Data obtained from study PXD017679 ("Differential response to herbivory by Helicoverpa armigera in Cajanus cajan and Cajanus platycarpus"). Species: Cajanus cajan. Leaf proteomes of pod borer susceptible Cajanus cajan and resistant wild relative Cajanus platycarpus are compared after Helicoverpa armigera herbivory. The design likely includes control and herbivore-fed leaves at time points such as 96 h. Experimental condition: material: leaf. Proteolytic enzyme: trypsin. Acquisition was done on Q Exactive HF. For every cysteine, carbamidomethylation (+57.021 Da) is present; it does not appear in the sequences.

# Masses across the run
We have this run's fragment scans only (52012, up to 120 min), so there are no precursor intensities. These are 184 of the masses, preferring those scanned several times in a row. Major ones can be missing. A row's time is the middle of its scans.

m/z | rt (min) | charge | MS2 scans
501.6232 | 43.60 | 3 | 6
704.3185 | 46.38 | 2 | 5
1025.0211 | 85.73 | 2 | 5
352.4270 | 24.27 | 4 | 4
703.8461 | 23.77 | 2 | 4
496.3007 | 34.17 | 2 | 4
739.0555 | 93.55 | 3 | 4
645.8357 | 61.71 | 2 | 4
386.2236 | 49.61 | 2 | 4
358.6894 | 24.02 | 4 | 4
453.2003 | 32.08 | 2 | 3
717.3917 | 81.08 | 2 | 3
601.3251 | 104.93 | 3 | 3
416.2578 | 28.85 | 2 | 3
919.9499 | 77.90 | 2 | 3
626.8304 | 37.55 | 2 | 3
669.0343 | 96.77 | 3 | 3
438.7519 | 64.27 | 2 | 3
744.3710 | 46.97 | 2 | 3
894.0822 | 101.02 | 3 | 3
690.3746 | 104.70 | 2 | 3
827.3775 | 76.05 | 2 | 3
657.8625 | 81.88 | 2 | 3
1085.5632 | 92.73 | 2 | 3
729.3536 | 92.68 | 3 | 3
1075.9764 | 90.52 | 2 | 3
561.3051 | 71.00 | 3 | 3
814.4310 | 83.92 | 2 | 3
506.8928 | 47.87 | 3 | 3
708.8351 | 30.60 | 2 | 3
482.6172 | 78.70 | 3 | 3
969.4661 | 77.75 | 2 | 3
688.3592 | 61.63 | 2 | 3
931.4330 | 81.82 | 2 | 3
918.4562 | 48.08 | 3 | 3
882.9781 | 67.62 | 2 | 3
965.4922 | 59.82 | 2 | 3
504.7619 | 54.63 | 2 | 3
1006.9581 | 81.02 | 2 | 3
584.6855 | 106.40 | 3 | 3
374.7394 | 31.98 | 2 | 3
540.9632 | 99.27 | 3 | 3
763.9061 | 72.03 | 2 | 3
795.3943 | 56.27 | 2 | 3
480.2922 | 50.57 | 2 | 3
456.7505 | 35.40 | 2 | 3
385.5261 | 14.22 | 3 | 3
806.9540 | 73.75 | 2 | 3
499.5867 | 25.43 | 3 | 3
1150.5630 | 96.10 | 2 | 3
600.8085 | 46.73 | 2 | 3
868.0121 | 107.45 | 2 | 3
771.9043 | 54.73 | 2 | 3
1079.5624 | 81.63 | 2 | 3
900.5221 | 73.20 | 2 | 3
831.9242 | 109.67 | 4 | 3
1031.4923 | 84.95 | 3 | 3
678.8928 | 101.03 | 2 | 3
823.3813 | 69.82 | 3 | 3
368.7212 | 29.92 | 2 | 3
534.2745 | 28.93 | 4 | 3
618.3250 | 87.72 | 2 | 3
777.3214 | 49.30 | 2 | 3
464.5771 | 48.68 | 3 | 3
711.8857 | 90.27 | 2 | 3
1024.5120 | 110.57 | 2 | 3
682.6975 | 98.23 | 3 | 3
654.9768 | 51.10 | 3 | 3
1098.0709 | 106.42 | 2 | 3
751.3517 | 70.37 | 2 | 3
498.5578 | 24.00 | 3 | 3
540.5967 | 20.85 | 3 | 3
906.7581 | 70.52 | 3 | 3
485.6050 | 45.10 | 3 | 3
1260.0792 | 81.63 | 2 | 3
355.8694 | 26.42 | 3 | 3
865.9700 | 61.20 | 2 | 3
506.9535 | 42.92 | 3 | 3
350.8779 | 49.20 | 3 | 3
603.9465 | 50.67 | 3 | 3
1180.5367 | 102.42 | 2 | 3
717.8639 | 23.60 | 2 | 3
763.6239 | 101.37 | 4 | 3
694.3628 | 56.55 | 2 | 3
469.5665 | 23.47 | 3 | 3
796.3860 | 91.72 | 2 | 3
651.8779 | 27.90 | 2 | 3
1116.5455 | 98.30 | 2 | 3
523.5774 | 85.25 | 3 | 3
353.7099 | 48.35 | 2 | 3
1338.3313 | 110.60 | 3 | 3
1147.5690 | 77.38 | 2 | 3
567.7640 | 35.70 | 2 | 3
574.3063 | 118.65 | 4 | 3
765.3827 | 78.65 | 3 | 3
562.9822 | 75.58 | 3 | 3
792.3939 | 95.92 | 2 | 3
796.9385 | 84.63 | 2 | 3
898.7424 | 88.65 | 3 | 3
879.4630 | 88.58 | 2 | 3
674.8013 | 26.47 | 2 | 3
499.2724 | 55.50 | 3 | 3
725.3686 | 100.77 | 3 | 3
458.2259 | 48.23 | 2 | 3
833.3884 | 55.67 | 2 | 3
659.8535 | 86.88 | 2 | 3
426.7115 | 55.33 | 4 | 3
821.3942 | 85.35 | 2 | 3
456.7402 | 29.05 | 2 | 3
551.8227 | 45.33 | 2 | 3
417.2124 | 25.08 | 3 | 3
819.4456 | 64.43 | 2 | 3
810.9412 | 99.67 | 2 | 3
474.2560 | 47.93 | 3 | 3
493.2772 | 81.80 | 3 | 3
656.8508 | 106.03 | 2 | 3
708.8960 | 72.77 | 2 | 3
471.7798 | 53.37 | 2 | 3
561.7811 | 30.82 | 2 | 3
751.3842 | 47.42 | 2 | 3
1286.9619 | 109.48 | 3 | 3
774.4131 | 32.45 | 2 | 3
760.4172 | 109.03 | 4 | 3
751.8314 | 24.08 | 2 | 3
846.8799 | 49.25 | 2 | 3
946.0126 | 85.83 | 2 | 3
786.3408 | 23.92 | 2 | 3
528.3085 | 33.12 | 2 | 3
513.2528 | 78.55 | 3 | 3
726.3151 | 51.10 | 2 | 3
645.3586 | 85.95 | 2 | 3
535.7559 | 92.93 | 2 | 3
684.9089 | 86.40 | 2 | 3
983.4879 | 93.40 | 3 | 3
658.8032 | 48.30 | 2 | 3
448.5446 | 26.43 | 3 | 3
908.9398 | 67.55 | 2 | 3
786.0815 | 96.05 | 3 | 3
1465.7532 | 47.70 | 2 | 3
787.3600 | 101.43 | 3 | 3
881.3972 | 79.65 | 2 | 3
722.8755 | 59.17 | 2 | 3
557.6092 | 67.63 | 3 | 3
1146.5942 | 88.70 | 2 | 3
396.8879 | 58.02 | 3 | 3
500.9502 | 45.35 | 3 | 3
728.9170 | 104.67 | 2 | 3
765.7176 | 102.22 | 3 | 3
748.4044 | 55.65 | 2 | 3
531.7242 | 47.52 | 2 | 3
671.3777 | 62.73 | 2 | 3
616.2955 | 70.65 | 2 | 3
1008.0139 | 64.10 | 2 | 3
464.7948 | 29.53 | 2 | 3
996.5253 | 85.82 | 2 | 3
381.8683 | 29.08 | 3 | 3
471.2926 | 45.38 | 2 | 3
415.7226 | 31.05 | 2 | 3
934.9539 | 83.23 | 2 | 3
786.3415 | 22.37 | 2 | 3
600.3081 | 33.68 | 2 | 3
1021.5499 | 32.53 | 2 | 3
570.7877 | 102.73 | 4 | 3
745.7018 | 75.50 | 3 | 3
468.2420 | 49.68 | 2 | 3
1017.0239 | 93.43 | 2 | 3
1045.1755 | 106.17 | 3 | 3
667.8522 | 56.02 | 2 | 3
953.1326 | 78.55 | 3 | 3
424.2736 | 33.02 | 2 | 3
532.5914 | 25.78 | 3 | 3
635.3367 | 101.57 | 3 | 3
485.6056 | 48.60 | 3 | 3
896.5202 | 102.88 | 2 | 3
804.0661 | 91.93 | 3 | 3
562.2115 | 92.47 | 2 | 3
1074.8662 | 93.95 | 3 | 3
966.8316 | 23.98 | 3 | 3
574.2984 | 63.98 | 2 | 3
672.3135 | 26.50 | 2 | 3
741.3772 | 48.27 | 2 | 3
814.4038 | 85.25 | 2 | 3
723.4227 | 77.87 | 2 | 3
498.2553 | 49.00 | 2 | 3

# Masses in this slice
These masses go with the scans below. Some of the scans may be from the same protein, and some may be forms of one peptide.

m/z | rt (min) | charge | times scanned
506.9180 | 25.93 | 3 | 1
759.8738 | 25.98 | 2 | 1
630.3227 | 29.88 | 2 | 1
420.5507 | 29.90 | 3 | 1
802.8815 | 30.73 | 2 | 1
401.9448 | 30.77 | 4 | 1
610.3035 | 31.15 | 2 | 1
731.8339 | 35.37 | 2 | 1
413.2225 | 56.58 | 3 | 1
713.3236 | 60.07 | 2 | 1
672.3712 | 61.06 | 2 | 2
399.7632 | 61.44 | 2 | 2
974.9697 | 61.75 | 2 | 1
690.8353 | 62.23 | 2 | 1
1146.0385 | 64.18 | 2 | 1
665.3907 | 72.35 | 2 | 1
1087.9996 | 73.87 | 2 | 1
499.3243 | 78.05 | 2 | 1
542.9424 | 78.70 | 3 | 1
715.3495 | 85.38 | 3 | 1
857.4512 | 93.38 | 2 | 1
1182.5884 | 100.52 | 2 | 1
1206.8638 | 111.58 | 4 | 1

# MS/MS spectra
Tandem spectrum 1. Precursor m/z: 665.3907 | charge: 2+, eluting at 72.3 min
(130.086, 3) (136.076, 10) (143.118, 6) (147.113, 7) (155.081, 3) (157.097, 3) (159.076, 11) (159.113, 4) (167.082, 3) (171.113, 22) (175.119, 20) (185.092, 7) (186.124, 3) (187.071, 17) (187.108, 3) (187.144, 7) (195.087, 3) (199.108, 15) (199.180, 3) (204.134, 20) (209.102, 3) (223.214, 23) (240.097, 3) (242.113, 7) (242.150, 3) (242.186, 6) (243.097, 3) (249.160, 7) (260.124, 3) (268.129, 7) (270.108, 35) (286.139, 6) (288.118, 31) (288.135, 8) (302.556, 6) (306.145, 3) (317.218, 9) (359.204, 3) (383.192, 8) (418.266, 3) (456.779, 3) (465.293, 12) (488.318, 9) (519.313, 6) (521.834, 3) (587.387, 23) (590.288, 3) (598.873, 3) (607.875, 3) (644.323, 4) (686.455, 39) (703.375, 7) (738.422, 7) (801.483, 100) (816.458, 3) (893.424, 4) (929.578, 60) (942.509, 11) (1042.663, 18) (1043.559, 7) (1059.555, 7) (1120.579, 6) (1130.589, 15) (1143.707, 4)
Candidate sequences: {"DATLKDVVTVIR": 0.99}
Peaks accounted for: 159.076 (a2) | 175.119 (y1) | 187.071 (b2) | 242.186 (int. LK) | 260.124 (a3) | 270.108 (b3-H2O) | 288.118 (b3) | 383.192 (b4-H2O) | 456.779 (y8-NH3^2+) | 465.293 (y8^2+) | 488.318 (y4) | 521.834 (y9^2+) | 587.387 (y5) | 598.873 (y11-H2O^2+) | 607.875 (y11^2+) | 644.323 (b6) | 686.455 (y6) | 801.483 (y7) | 929.578 (y8) | 1042.663 (y9) | 1143.707 (y10)

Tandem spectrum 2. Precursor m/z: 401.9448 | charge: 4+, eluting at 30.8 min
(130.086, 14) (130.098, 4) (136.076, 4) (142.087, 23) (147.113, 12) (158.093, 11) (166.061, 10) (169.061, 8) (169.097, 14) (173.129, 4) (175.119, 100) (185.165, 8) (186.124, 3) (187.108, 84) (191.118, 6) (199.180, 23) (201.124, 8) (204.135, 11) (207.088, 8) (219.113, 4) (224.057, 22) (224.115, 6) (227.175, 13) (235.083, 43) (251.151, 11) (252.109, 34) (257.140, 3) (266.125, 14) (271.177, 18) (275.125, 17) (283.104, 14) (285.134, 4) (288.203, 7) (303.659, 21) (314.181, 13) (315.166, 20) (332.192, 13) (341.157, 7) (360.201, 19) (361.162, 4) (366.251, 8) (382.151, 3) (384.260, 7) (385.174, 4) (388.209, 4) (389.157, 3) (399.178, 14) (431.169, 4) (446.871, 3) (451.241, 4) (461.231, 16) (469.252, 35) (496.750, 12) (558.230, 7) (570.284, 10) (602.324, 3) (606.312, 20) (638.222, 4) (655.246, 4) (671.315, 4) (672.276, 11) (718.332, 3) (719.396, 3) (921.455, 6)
Candidate sequences: {"DVNHFASDIHHQGK": 0.99}
Peaks accounted for: 130.086 (y1-NH3) | 147.113 (y1) | 186.124 (y2-H2O) | 187.108 (a2) | 204.135 (y2) | 303.659 (y5^2+) | 314.181 (y3-H2O) | 315.166 (y3-NH3) | 332.192 (y3) | 360.201 (y6^2+) | 388.209 (int. IHH) | 399.178 (int. NHF) | 451.241 (y4-H2O) | 461.231 (y8^2+) | 469.252 (y4) | 496.750 (y9^2+) | 570.284 (y10^2+) | 606.312 (y5) | 719.396 (y6) | 921.455 (y8)

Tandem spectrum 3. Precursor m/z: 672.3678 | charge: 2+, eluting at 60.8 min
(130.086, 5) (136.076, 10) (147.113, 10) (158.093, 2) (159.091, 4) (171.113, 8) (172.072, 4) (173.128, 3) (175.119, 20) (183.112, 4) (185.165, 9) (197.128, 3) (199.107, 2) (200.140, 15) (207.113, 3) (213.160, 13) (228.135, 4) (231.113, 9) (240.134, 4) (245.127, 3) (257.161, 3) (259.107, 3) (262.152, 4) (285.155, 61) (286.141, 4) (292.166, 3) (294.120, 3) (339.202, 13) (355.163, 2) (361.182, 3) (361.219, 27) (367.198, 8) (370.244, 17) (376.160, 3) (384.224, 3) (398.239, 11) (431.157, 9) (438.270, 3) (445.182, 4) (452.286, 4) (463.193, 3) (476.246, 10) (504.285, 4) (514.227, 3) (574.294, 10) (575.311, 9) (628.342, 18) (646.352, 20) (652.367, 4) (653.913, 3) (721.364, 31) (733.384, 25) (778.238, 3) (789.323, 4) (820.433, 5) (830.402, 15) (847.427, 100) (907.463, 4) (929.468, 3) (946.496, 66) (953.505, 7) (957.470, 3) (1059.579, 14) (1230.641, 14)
Candidate sequences: {"IGNLVNSAVDVSR": 0.99}
Peaks accounted for: 158.093 (y1-NH3) | 171.113 (b2) | 172.072 (int. GN) | 175.119 (y1) | 185.165 (int. LV-CO) | 200.140 (int. NL-CO) | 213.160 (int. LV) | 228.135 (int. NL) | 245.127 (y2-NH3) | 257.161 (a3) | 262.152 (y2) | 285.155 (b3) | 286.141 (int. AVD) | 361.219 (y3) | 367.198 (y7^2+) | 370.244 (a4) | 384.224 (int. GNLV) | 398.239 (b4) | 476.246 (y4) | 575.311 (y5) | 628.342 (y6-H2O) | 646.352 (y6) | 733.384 (y7) | 830.402 (y8-NH3) | 847.427 (y8) | 929.468 (y9-NH3) | 946.496 (y9) | 1059.579 (y10) | 1230.641 (y12)

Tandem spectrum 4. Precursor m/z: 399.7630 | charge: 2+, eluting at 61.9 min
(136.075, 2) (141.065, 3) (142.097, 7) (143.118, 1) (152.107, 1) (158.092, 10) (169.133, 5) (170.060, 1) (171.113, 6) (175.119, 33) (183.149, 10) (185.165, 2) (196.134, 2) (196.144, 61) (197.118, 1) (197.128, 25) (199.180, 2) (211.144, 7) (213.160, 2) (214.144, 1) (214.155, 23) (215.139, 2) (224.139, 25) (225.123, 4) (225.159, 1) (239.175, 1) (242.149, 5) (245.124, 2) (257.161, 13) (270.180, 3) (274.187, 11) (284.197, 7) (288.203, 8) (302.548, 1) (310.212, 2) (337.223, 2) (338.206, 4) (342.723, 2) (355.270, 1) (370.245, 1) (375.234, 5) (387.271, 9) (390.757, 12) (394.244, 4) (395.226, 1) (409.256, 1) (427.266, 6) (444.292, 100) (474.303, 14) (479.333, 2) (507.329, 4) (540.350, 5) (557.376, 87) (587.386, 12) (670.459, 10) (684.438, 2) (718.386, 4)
Candidate sequences: {"QLIGLVR": 0.99}
Peaks accounted for: 143.118 (int. IG-CO) | 158.092 (y1-NH3) | 171.113 (int. IG) | 175.119 (y1) | 185.165 (int. LV-CO) | 213.160 (int. LV) | 214.155 (a2) | 224.139 (b2-H2O) | 225.123 (b2-NH3) | 242.149 (b2) | 257.161 (y2-NH3) | 270.180 (int. GLV) | 274.187 (y2) | 284.197 (int. LIG) | 337.223 (b3-H2O) | 338.206 (b3-NH3) | 370.245 (y3-NH3) | 387.271 (y3) | 390.757 (parent-H2O^2+) | 394.244 (b4-H2O) | 395.226 (b4-NH3) | 427.266 (y4-NH3) | 444.292 (y4) | 507.329 (b5-H2O) | 540.350 (y5-NH3) | 557.376 (y5) | 670.459 (y6)

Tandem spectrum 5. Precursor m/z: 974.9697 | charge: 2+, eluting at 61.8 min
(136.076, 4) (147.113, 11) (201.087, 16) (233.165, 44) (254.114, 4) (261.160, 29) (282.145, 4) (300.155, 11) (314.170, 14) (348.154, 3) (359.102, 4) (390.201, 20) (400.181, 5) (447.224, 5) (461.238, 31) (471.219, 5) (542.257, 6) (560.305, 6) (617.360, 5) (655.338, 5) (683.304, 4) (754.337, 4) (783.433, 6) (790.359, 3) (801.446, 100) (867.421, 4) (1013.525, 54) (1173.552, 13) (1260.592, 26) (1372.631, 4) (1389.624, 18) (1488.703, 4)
Candidate sequences: {"FIEAVESCPDPSSQAALK": 0.99}
Peaks accounted for: 147.113 (y1) | 201.087 (int. EA) | 233.165 (a2) | 261.160 (b2) | 282.145 (int. EAV-H2O) | 300.155 (int. EAV) | 314.170 (int. IEA) | 390.201 (b3) | 400.181 (int. PSSQ) | 461.238 (b4) | 471.219 (int. PSSQA) | 542.257 (int. PSSQAA) | 560.305 (b5) | 617.360 (y6) | 783.433 (y8-H2O) | 801.446 (y8) | 1013.525 (y10) | 1173.552 (y11) | 1260.592 (y12) | 1389.624 (y13) | 1488.703 (y14)

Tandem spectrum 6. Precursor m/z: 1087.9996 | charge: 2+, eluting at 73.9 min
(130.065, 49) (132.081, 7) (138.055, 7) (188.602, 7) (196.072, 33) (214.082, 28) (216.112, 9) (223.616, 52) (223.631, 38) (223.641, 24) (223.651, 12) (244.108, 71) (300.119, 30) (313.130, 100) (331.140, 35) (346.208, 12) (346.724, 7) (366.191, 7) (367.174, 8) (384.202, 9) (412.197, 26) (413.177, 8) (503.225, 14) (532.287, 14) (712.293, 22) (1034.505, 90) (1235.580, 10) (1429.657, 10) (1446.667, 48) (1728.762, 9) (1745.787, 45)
Candidate sequences: {"GWSVPSDPNSNPYNQWAQK": 0.90}
Peaks accounted for: 216.112 (a2) | 244.108 (b2) | 300.119 (int. PSD) | 313.130 (b3-H2O) | 331.140 (b3) | 346.208 (y3) | 412.197 (b4-H2O) | 413.177 (int. PNSN) | 503.225 (int. PYNQ) | 532.287 (y4) | 1034.505 (y8) | 1235.580 (y10) | 1429.657 (y12-NH3) | 1446.667 (y12) | 1728.762 (y15-NH3) | 1745.787 (y15)

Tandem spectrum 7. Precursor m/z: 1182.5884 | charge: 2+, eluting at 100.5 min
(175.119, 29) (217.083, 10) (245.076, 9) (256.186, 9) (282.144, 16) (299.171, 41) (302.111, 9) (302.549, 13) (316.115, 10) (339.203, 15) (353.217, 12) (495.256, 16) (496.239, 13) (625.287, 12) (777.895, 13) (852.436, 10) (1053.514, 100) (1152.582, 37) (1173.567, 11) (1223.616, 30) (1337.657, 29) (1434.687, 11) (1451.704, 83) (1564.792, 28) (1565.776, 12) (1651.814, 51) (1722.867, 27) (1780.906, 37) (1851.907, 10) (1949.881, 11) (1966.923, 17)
Candidate sequences: {"QGLVDEASINNAVSNNFATLMR": 0.99}
Peaks accounted for: 175.119 (y1) | 217.083 (int. DE-CO) | 245.076 (int. DE) | 282.144 (b3-NH3) | 299.171 (b3) | 316.115 (int. DEA) | 495.256 (b5-H2O) | 496.239 (b5-NH3) | 625.287 (b6-NH3) | 852.436 (y7) | 1053.514 (y9) | 1152.582 (y10) | 1173.567 (parent-H2O^2+) | 1223.616 (y11) | 1337.657 (y12) | 1434.687 (y13-NH3) | 1451.704 (y13) | 1564.792 (y14) | 1651.814 (y15) | 1722.867 (y16) | 1851.907 (y17) | 1949.881 (y18-NH3) | 1966.923 (y18)

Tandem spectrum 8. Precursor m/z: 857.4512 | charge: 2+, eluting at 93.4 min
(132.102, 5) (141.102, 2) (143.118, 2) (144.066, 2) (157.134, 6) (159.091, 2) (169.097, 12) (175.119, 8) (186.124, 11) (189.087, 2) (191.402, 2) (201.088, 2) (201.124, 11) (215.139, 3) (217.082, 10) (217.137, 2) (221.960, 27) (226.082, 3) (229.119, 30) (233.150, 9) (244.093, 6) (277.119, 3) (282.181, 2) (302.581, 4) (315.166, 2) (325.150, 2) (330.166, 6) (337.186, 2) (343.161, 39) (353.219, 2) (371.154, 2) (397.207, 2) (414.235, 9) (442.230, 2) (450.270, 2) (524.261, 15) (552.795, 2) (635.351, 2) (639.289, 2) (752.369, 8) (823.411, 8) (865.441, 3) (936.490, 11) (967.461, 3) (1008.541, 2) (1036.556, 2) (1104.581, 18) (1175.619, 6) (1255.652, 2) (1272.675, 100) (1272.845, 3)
Candidate sequences: {"VENVPAPAIAIDYWR": 0.99}
Peaks accounted for: 141.102 (int. PA-CO) | 159.091 (imm W) | 169.097 (int. PA) | 175.119 (y1) | 201.124 (a2) | 226.082 (int. EN-H2O) | 229.119 (b2) | 244.093 (int. EN) | 282.181 (int. PAI) | 315.166 (a3) | 325.150 (b3-H2O) | 337.186 (int. PAPA) | 343.161 (b3) | 353.219 (int. APAI) | 414.235 (a4) | 442.230 (b4) | 450.270 (int. PAPAI) | 524.261 (y3) | 552.795 (y9^2+) | 639.289 (y4) | 752.369 (y5) | 823.411 (y6) | 936.490 (y7) | 1104.581 (y9) | 1175.619 (y10) | 1255.652 (y11-NH3) | 1272.675 (y11)

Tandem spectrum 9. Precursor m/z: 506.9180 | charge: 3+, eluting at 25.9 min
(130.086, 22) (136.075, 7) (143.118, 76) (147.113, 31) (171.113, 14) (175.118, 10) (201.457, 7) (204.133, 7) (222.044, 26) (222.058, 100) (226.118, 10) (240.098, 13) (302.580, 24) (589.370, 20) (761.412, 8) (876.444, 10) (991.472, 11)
Candidate sequences: {"GLQQTDDGDSNKLK": 0.90}
Peaks accounted for: 130.086 (y1-NH3) | 143.118 (a2) | 147.113 (y1) | 171.113 (b2) | 589.370 (y5) | 761.412 (y7) | 876.444 (y8) | 991.472 (y9)

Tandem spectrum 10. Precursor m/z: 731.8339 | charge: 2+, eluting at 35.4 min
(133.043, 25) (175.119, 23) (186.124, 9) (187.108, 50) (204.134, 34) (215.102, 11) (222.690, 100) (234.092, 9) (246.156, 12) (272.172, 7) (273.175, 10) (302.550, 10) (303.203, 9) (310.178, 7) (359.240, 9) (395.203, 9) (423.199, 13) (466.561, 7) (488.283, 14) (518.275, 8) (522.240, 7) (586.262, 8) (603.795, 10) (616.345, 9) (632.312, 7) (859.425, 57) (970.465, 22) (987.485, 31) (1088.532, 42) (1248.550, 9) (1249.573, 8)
Candidate sequences: {"DVCTQENQELAR": 0.99}
Peaks accounted for: 133.043 (imm C(cam)) | 175.119 (y1) | 187.108 (a2) | 215.102 (b2) | 246.156 (y2) | 359.240 (y3) | 488.283 (y4) | 616.345 (y5) | 859.425 (y7) | 970.465 (y8-NH3) | 987.485 (y8) | 1088.532 (y9)

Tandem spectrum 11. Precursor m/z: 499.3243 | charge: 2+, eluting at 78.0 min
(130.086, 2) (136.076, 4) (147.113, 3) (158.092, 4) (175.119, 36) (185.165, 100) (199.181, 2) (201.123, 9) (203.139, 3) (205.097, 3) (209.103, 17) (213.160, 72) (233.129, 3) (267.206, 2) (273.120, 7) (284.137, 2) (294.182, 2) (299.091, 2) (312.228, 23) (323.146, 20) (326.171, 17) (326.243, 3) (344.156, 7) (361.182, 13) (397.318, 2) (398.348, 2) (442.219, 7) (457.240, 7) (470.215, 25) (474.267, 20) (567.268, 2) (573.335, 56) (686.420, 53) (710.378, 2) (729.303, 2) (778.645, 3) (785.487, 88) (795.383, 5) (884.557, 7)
Candidate sequences: {"LVVIVLADR": 0.99}
Peaks accounted for: 158.092 (y1-NH3) | 175.119 (y1) | 185.165 (a2) | 213.160 (b2) | 273.120 (y2-NH3) | 312.228 (b3) | 326.243 (int. IVL) | 344.156 (y3-NH3) | 361.182 (y3) | 457.240 (y4-NH3) | 474.267 (y4) | 573.335 (y5) | 686.420 (y6) | 785.487 (y7) | 884.557 (y8)

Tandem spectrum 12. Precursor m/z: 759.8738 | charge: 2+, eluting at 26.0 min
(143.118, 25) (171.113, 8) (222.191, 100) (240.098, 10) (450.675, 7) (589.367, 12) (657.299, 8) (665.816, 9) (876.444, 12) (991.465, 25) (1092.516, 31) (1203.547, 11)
The same neutral mass as scan 9, at another charge and at about the same time. The peaks in common include that scan's b2, y5, y8 and y9.
Candidate sequences: {"GLQQTDDGDSNKLK": 0.90}
Peaks accounted for: 143.118 (a2) | 171.113 (b2) | 589.367 (y5) | 665.816 (y12-H2O^2+) | 876.444 (y8) | 991.465 (y9) | 1092.516 (y10) | 1203.547 (y11-NH3)

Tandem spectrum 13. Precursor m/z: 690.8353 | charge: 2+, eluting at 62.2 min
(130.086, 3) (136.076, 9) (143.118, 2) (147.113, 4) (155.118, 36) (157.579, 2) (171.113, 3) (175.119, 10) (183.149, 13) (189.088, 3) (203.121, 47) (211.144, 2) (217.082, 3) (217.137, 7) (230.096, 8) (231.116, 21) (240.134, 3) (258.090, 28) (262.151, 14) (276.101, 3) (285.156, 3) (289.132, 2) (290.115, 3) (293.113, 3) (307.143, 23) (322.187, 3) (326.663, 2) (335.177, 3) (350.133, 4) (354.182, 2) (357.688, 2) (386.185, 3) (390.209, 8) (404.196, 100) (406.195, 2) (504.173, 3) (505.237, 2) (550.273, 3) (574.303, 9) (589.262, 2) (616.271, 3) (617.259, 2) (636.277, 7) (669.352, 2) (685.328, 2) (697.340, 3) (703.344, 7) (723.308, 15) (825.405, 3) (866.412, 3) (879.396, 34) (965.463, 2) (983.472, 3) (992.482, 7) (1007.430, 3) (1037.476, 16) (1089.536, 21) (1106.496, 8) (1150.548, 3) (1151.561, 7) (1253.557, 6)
Candidate sequences: {"VMIGNYEGIPCK": 0.70, "VMLGNYEGIPCK": 0.30}
The sequence fits with Ile and with Leu.
Peaks accounted for (top candidate): 130.086 (y1-NH3) | 136.076 (imm Y) | 143.118 (int. IG-CO) | 147.113 (y1) | 171.113 (int. IG) | 183.149 (int. IP-CO) | 203.121 (a2) | 211.144 (int. IP) | 230.096 (int. PC-CO) | 231.116 (b2) | 258.090 (int. PC) | 285.156 (int. IGN) | 289.132 (y2-H2O) | 290.115 (y2-NH3) | 293.113 (int. YE) | 307.143 (y2) | 350.133 (int. YEG) | 386.185 (y3-H2O) | 404.196 (y3) | 574.303 (y5) | 685.328 (y6-H2O) | 703.344 (y6) | 866.412 (y7) | 1037.476 (y9) | 1150.548 (y10)

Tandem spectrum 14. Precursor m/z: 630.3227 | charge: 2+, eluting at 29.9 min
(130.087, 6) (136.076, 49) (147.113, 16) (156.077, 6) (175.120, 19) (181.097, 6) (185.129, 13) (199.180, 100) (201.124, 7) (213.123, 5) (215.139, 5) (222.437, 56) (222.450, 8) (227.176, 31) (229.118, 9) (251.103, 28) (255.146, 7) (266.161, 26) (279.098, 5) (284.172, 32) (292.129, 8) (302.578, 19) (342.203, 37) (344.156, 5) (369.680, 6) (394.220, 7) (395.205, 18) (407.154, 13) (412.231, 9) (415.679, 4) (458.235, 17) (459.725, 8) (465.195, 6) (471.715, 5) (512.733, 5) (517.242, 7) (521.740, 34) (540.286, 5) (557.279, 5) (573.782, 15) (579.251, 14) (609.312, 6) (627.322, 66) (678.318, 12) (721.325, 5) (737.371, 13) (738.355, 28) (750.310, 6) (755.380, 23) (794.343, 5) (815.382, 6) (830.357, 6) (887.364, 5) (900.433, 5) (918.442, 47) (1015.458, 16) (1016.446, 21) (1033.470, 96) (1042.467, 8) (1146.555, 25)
Candidate sequences: {"ILDYQSQQHK": 0.99}
Peaks accounted for: 130.087 (y1-NH3) | 136.076 (imm Y) | 147.113 (y1) | 199.180 (a2) | 201.124 (int. LD-CO) | 227.176 (b2) | 229.118 (int. LD) | 251.103 (int. DY-CO) | 266.161 (y2-H2O) | 279.098 (int. DY) | 284.172 (y2) | 292.129 (int. YQ) | 342.203 (b3) | 344.156 (int. QSQ) | 369.680 (y6-NH3^2+) | 394.220 (y3-H2O) | 395.205 (y3-NH3) | 407.154 (int. DYQ) | 412.231 (y3) | 459.725 (y7^2+) | 517.242 (y8^2+) | 540.286 (y4) | 573.782 (y9^2+) | 609.312 (y5-H2O) | 627.322 (y5) | 737.371 (y6-H2O) | 738.355 (y6-NH3) | 755.380 (y6) | 900.433 (y7-H2O) | 918.442 (y7) | 1015.458 (y8-H2O) | 1016.446 (y8-NH3) | 1033.470 (y8) | 1146.555 (y9)

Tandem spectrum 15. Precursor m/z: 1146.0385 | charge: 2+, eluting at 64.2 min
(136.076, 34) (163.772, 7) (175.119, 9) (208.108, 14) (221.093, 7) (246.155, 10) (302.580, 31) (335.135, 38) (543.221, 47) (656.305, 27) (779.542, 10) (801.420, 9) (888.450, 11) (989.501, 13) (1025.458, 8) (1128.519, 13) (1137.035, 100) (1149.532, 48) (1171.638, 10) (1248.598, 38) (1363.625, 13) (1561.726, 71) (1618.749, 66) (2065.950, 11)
Candidate sequences: {"QPYGNLGPTDVCTSANQELAR": 0.99}
Peaks accounted for: 136.076 (imm Y) | 175.119 (y1) | 208.108 (b2-H2O) | 221.093 (int. YG) | 246.155 (y2) | 335.135 (int. YGN) | 543.221 (b5-NH3) | 656.305 (b6-NH3) | 801.420 (y7) | 888.450 (y8) | 989.501 (y9) | 1025.458 (b10-H2O) | 1137.035 (parent-H2O^2+) | 1149.532 (y10) | 1248.598 (y11) | 1363.625 (y12) | 1618.749 (y15) | 2065.950 (y19)

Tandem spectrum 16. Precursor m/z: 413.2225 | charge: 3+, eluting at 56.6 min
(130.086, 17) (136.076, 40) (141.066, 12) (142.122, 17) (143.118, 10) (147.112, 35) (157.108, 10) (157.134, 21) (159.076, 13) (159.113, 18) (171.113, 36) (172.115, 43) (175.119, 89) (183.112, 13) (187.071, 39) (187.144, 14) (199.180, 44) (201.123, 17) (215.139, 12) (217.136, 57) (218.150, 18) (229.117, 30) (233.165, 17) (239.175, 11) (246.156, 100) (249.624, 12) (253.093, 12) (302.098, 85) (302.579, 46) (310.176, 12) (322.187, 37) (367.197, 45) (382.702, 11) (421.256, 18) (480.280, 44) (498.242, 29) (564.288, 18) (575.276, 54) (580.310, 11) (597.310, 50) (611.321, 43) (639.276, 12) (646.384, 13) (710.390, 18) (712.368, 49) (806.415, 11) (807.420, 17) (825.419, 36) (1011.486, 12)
Candidate sequences: {"LLDADLVHDAR": 0.98}
Peaks accounted for: 157.108 (y1-H2O) | 175.119 (y1) | 199.180 (a2) | 246.156 (y2) | 249.624 (y4^2+) | 302.098 (int. DAD) | 498.242 (y4) | 597.310 (y5) | 710.390 (y6) | 825.419 (y7) | 1011.486 (y9)

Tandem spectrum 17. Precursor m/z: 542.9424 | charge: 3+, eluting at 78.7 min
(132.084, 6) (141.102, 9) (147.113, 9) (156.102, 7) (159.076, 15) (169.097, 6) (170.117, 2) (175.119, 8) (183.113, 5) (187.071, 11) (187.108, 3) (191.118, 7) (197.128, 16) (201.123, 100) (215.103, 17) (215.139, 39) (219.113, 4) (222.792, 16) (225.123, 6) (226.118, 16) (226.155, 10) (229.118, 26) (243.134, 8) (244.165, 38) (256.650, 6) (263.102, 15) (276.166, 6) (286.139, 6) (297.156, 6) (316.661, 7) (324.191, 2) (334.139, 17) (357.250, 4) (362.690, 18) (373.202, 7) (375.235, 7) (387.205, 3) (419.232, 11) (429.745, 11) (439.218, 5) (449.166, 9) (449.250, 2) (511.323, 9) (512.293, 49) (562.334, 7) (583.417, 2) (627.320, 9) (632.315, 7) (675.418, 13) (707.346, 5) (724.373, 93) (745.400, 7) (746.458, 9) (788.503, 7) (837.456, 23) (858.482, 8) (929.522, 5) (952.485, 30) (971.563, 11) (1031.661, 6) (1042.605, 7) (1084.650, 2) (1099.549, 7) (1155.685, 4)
Candidate sequences: {"ELVDAFDLPDHVTR": 0.99}
Peaks accounted for: 175.119 (y1) | 215.139 (a2) | 225.123 (b2-H2O) | 243.134 (b2) | 256.650 (y4^2+) | 276.166 (y2) | 286.139 (int. VDA) | 324.191 (b3-H2O) | 334.139 (int. DAF) | 362.690 (y6^2+) | 375.235 (y3) | 419.232 (y7^2+) | 439.218 (b4-H2O) | 449.166 (int. DAFD) | 512.293 (y4) | 627.320 (y5) | 707.346 (y6-NH3) | 724.373 (y6) | 837.456 (y7) | 952.485 (y8) | 1099.549 (y9)

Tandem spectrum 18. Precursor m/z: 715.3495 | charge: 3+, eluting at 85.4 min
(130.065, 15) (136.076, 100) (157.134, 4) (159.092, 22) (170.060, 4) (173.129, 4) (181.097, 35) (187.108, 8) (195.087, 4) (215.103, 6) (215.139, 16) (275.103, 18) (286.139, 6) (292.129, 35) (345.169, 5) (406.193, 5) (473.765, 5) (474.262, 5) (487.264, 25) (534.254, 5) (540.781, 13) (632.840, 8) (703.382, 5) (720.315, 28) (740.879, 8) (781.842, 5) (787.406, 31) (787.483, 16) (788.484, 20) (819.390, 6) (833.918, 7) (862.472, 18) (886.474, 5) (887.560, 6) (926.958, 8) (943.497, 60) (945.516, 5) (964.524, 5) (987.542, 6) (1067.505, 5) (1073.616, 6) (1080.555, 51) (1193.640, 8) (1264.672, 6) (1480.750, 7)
Candidate sequences: {"YQWWSEALHGVSNVGPGTR": 0.99}
Peaks accounted for: 136.076 (imm Y) | 159.092 (imm W) | 187.108 (int. VS) | 195.087 (int. HG) | 275.103 (b2-NH3) | 292.129 (b2) | 487.264 (y5) | 540.781 (y11^2+) | 632.840 (y13^2+) | 740.879 (y15^2+) | 787.406 (y8) | 833.918 (y16^2+) | 886.474 (y9) | 926.958 (y17^2+) | 943.497 (y10) | 1080.555 (y11) | 1193.640 (y12) | 1264.672 (y13) | 1480.750 (y15)

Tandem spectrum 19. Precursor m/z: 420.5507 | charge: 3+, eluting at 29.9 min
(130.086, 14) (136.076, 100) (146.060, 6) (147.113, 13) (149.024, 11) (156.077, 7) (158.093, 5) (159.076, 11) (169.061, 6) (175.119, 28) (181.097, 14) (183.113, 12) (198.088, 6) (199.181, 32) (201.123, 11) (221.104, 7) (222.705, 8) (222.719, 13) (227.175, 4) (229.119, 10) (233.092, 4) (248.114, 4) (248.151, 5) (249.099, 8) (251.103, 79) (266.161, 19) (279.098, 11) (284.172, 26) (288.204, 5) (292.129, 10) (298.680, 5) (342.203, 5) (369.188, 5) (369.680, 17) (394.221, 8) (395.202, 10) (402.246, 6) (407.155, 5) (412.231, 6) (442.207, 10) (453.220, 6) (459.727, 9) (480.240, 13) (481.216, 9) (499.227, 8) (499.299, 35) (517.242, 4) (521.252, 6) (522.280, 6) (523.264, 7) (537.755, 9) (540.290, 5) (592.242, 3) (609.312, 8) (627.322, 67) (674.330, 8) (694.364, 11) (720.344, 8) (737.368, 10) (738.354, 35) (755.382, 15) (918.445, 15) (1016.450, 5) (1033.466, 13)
The same neutral mass as scan 14, in a different charge state and at about the same time. Shared peaks include scan 14's y3, y4, y5, y6, y7, y7^2+, y8 and y8^2+.
Candidate sequences: {"ILDYQSQQHK": 0.99}
Peaks accounted for: 130.086 (y1-NH3) | 136.076 (imm Y) | 147.113 (y1) | 199.181 (a2) | 201.123 (int. LD-CO) | 227.175 (b2) | 229.119 (int. LD) | 251.103 (int. DY-CO) | 266.161 (y2-H2O) | 279.098 (int. DY) | 284.172 (y2) | 292.129 (int. YQ) | 342.203 (b3) | 369.188 (y6-H2O^2+) | 369.680 (y6-NH3^2+) | 394.221 (y3-H2O) | 395.202 (y3-NH3) | 407.155 (int. DYQ) | 412.231 (y3) | 459.727 (y7^2+) | 481.216 (int. SQQH) | 517.242 (y8^2+) | 522.280 (y4-H2O) | 523.264 (y4-NH3) | 540.290 (y4) | 609.312 (y5-H2O) | 627.322 (y5) | 737.368 (y6-H2O) | 738.354 (y6-NH3) | 755.382 (y6) | 918.445 (y7) | 1016.450 (y8-NH3) | 1033.466 (y8)

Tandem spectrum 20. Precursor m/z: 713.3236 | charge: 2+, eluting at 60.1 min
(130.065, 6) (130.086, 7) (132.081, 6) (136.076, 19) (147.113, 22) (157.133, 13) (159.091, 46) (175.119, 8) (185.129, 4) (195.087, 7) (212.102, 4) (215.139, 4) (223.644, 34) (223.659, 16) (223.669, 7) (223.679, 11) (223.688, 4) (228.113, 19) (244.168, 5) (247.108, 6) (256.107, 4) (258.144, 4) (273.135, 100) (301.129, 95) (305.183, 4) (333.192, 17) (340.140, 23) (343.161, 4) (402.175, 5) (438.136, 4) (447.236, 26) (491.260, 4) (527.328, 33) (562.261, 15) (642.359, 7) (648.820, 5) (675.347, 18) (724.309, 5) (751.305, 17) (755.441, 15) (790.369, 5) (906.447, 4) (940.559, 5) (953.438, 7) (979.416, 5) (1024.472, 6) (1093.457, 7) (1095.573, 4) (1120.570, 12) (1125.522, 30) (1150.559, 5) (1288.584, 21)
Candidate sequences: {"HYTAYDLDNWK": 0.99}
Peaks accounted for: 130.086 (y1-NH3) | 136.076 (imm Y) | 147.113 (y1) | 159.091 (imm W) | 273.135 (a2) | 301.129 (b2) | 333.192 (y2) | 343.161 (int. LDN) | 402.175 (b3) | 447.236 (y3) | 562.261 (y4) | 675.347 (y5) | 751.305 (b6) | 790.369 (y6) | 953.438 (y7) | 979.416 (b8) | 1024.472 (y8) | 1093.457 (b9) | 1125.522 (y9) | 1288.584 (y10)

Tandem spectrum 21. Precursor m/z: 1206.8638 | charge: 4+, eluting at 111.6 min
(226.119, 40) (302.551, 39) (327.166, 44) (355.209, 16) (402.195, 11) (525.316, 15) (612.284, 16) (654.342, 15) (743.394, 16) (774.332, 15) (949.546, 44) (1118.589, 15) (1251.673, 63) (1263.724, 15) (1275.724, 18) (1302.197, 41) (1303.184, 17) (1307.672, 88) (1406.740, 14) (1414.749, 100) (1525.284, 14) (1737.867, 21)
Candidate sequences: no peptide assigned

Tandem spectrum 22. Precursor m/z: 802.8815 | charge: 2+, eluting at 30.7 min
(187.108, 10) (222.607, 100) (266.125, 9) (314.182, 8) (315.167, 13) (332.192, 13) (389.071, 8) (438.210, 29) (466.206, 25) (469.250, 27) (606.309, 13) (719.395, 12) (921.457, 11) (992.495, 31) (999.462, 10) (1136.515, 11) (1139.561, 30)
The same neutral mass as scan 2, in a different charge state and at about the same time. The peaks in common include scan 2's y3, y4, y5, y6 and y8.
Candidate sequences: {"DVNHFASDIHHQGK": 0.99}
Peaks accounted for: 187.108 (a2) | 266.125 (int. HQ) | 314.182 (y3-H2O) | 315.167 (y3-NH3) | 332.192 (y3) | 438.210 (a4) | 466.206 (b4) | 469.250 (y4) | 606.309 (y5) | 719.395 (y6) | 921.457 (y8) | 992.495 (y9) | 999.462 (b9) | 1136.515 (b10) | 1139.561 (y10)

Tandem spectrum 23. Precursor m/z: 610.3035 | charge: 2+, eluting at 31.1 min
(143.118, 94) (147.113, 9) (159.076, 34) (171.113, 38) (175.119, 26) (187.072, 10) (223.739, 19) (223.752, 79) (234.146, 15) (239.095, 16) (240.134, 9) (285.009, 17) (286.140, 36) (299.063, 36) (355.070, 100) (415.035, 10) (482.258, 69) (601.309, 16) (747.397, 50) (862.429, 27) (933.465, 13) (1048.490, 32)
Candidate sequences: {"AVDADGGGASLASK isolated at M+1": 0.90}
Peaks accounted for: 143.118 (a2) | 147.113 (y1) | 159.076 (int. AS) | 171.113 (b2) | 187.072 (int. DA) | 234.146 (y2) | 286.140 (b3) | 747.397 (y9) | 862.429 (y10) | 933.465 (y11) | 1048.490 (y12)

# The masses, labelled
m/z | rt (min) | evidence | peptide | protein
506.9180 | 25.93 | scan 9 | GLQQTDDGDSNKLK | Beta-D-xylosidase 4 (A0A151T7T5)
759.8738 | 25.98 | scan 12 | GLQQTDDGDSNKLK | Beta-D-xylosidase 4 (A0A151T7T5)
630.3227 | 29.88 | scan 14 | ILDYQSQQHK | Acyl-coenzyme A oxidase (A0A151RRP6)
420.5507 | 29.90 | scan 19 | ILDYQSQQHK | Acyl-coenzyme A oxidase (A0A151RRP6)
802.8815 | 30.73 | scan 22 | DVNHFASDIHHQGK | Ubiquinol oxidase (A0A151T2A4)
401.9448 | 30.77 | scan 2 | DVNHFASDIHHQGK | Ubiquinol oxidase (A0A151T2A4)
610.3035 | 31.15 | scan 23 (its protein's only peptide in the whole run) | AVDADGGGASLASK isolated at M+1 | Vacuolar protein sorting-associated protein 54 (A0A151R4Z2) (rests on one peptide)
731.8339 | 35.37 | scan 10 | DVCTQENQELAR | a variant or close relative of Beta-D-xylosidase 4 (A0A151T7T5)
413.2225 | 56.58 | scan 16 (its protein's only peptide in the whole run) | LLDADLVHDAR | Vacuolar protein sorting-associated protein 54 (A0A151R4Z2) (rests on one peptide)
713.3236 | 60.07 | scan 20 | HYTAYDLDNWK | Beta-D-xylosidase 4 (A0A151T7T5)
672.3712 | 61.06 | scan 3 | IGNLVNSAVDVSR | Beta-D-xylosidase 4 (A0A151T7T5) (or a close relative)
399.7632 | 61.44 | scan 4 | QLIGLVR | Acyl-coenzyme A oxidase (A0A151RRP6)
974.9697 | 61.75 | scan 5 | FIEAVESCPDPSSQAALK | Acyl-coenzyme A oxidase (A0A151RRP6)
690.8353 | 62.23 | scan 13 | VMIGNYEGIPCK (I or L uncertain) | Beta-D-xylosidase 4 (A0A151T7T5)
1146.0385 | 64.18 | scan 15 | QPYGNLGPTDVCTSANQELAR | Beta-D-xylosidase 4 (A0A151T7T5)
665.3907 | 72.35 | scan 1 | DATLKDVVTVIR | Ubiquinol oxidase (A0A151T2A4)
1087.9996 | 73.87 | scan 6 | GWSVPSDPNSNPYNQWAQK | Early nodulin-like protein 3 (A0A151RE26)
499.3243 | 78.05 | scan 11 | LVVIVLADR | Early nodulin-like protein 3 (A0A151RE26)
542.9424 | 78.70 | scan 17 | ELVDAFDLPDHVTR | Acyl-coenzyme A oxidase (A0A151RRP6)
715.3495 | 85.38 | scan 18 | YQWWSEALHGVSNVGPGTR | Beta-D-xylosidase 4 (A0A151T7T5)
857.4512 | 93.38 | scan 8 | VENVPAPAIAIDYWR | Ubiquinol oxidase (A0A151T2A4)
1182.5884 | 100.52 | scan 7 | QGLVDEASINNAVSNNFATLMR | Beta-D-xylosidase 4 (A0A151T7T5)
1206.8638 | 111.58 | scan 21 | not assigned | -

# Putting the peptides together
- Scans 1, 2, 8 and 22: 3 peptides of Ubiquinol oxidase (KK1_023574, A0A151T2A4). These scans cover residues 218-232, 236-247 and 255-268 of its 280 residues.
- Scans 3, 7, 9, 10, 12, 13, 15, 18 and 20: 8 peptides of Beta-D-xylosidase 4 (KK1_017662, A0A151T7T5) or of its close relatives.
- Scans 4, 5, 14, 17 and 19: 4 peptides of Acyl-coenzyme A oxidase (KK1_033226, A0A151RRP6). These scans cover residues 98-104, 370-379, 586-603 and 652-665 of its 684 residues.
- Scans 6 and 11: 2 peptides of Early nodulin-like protein 3 (KK1_037904, A0A151RE26). These scans cover residues 40-58 and 129-137 of its 237 residues.
- Scans 16 and 23: 2 peptides of Vacuolar protein sorting-associated protein 54 (KK1_041108, A0A151R4Z2). These scans cover residues 217-227 and 429-442 of its 1068 residues.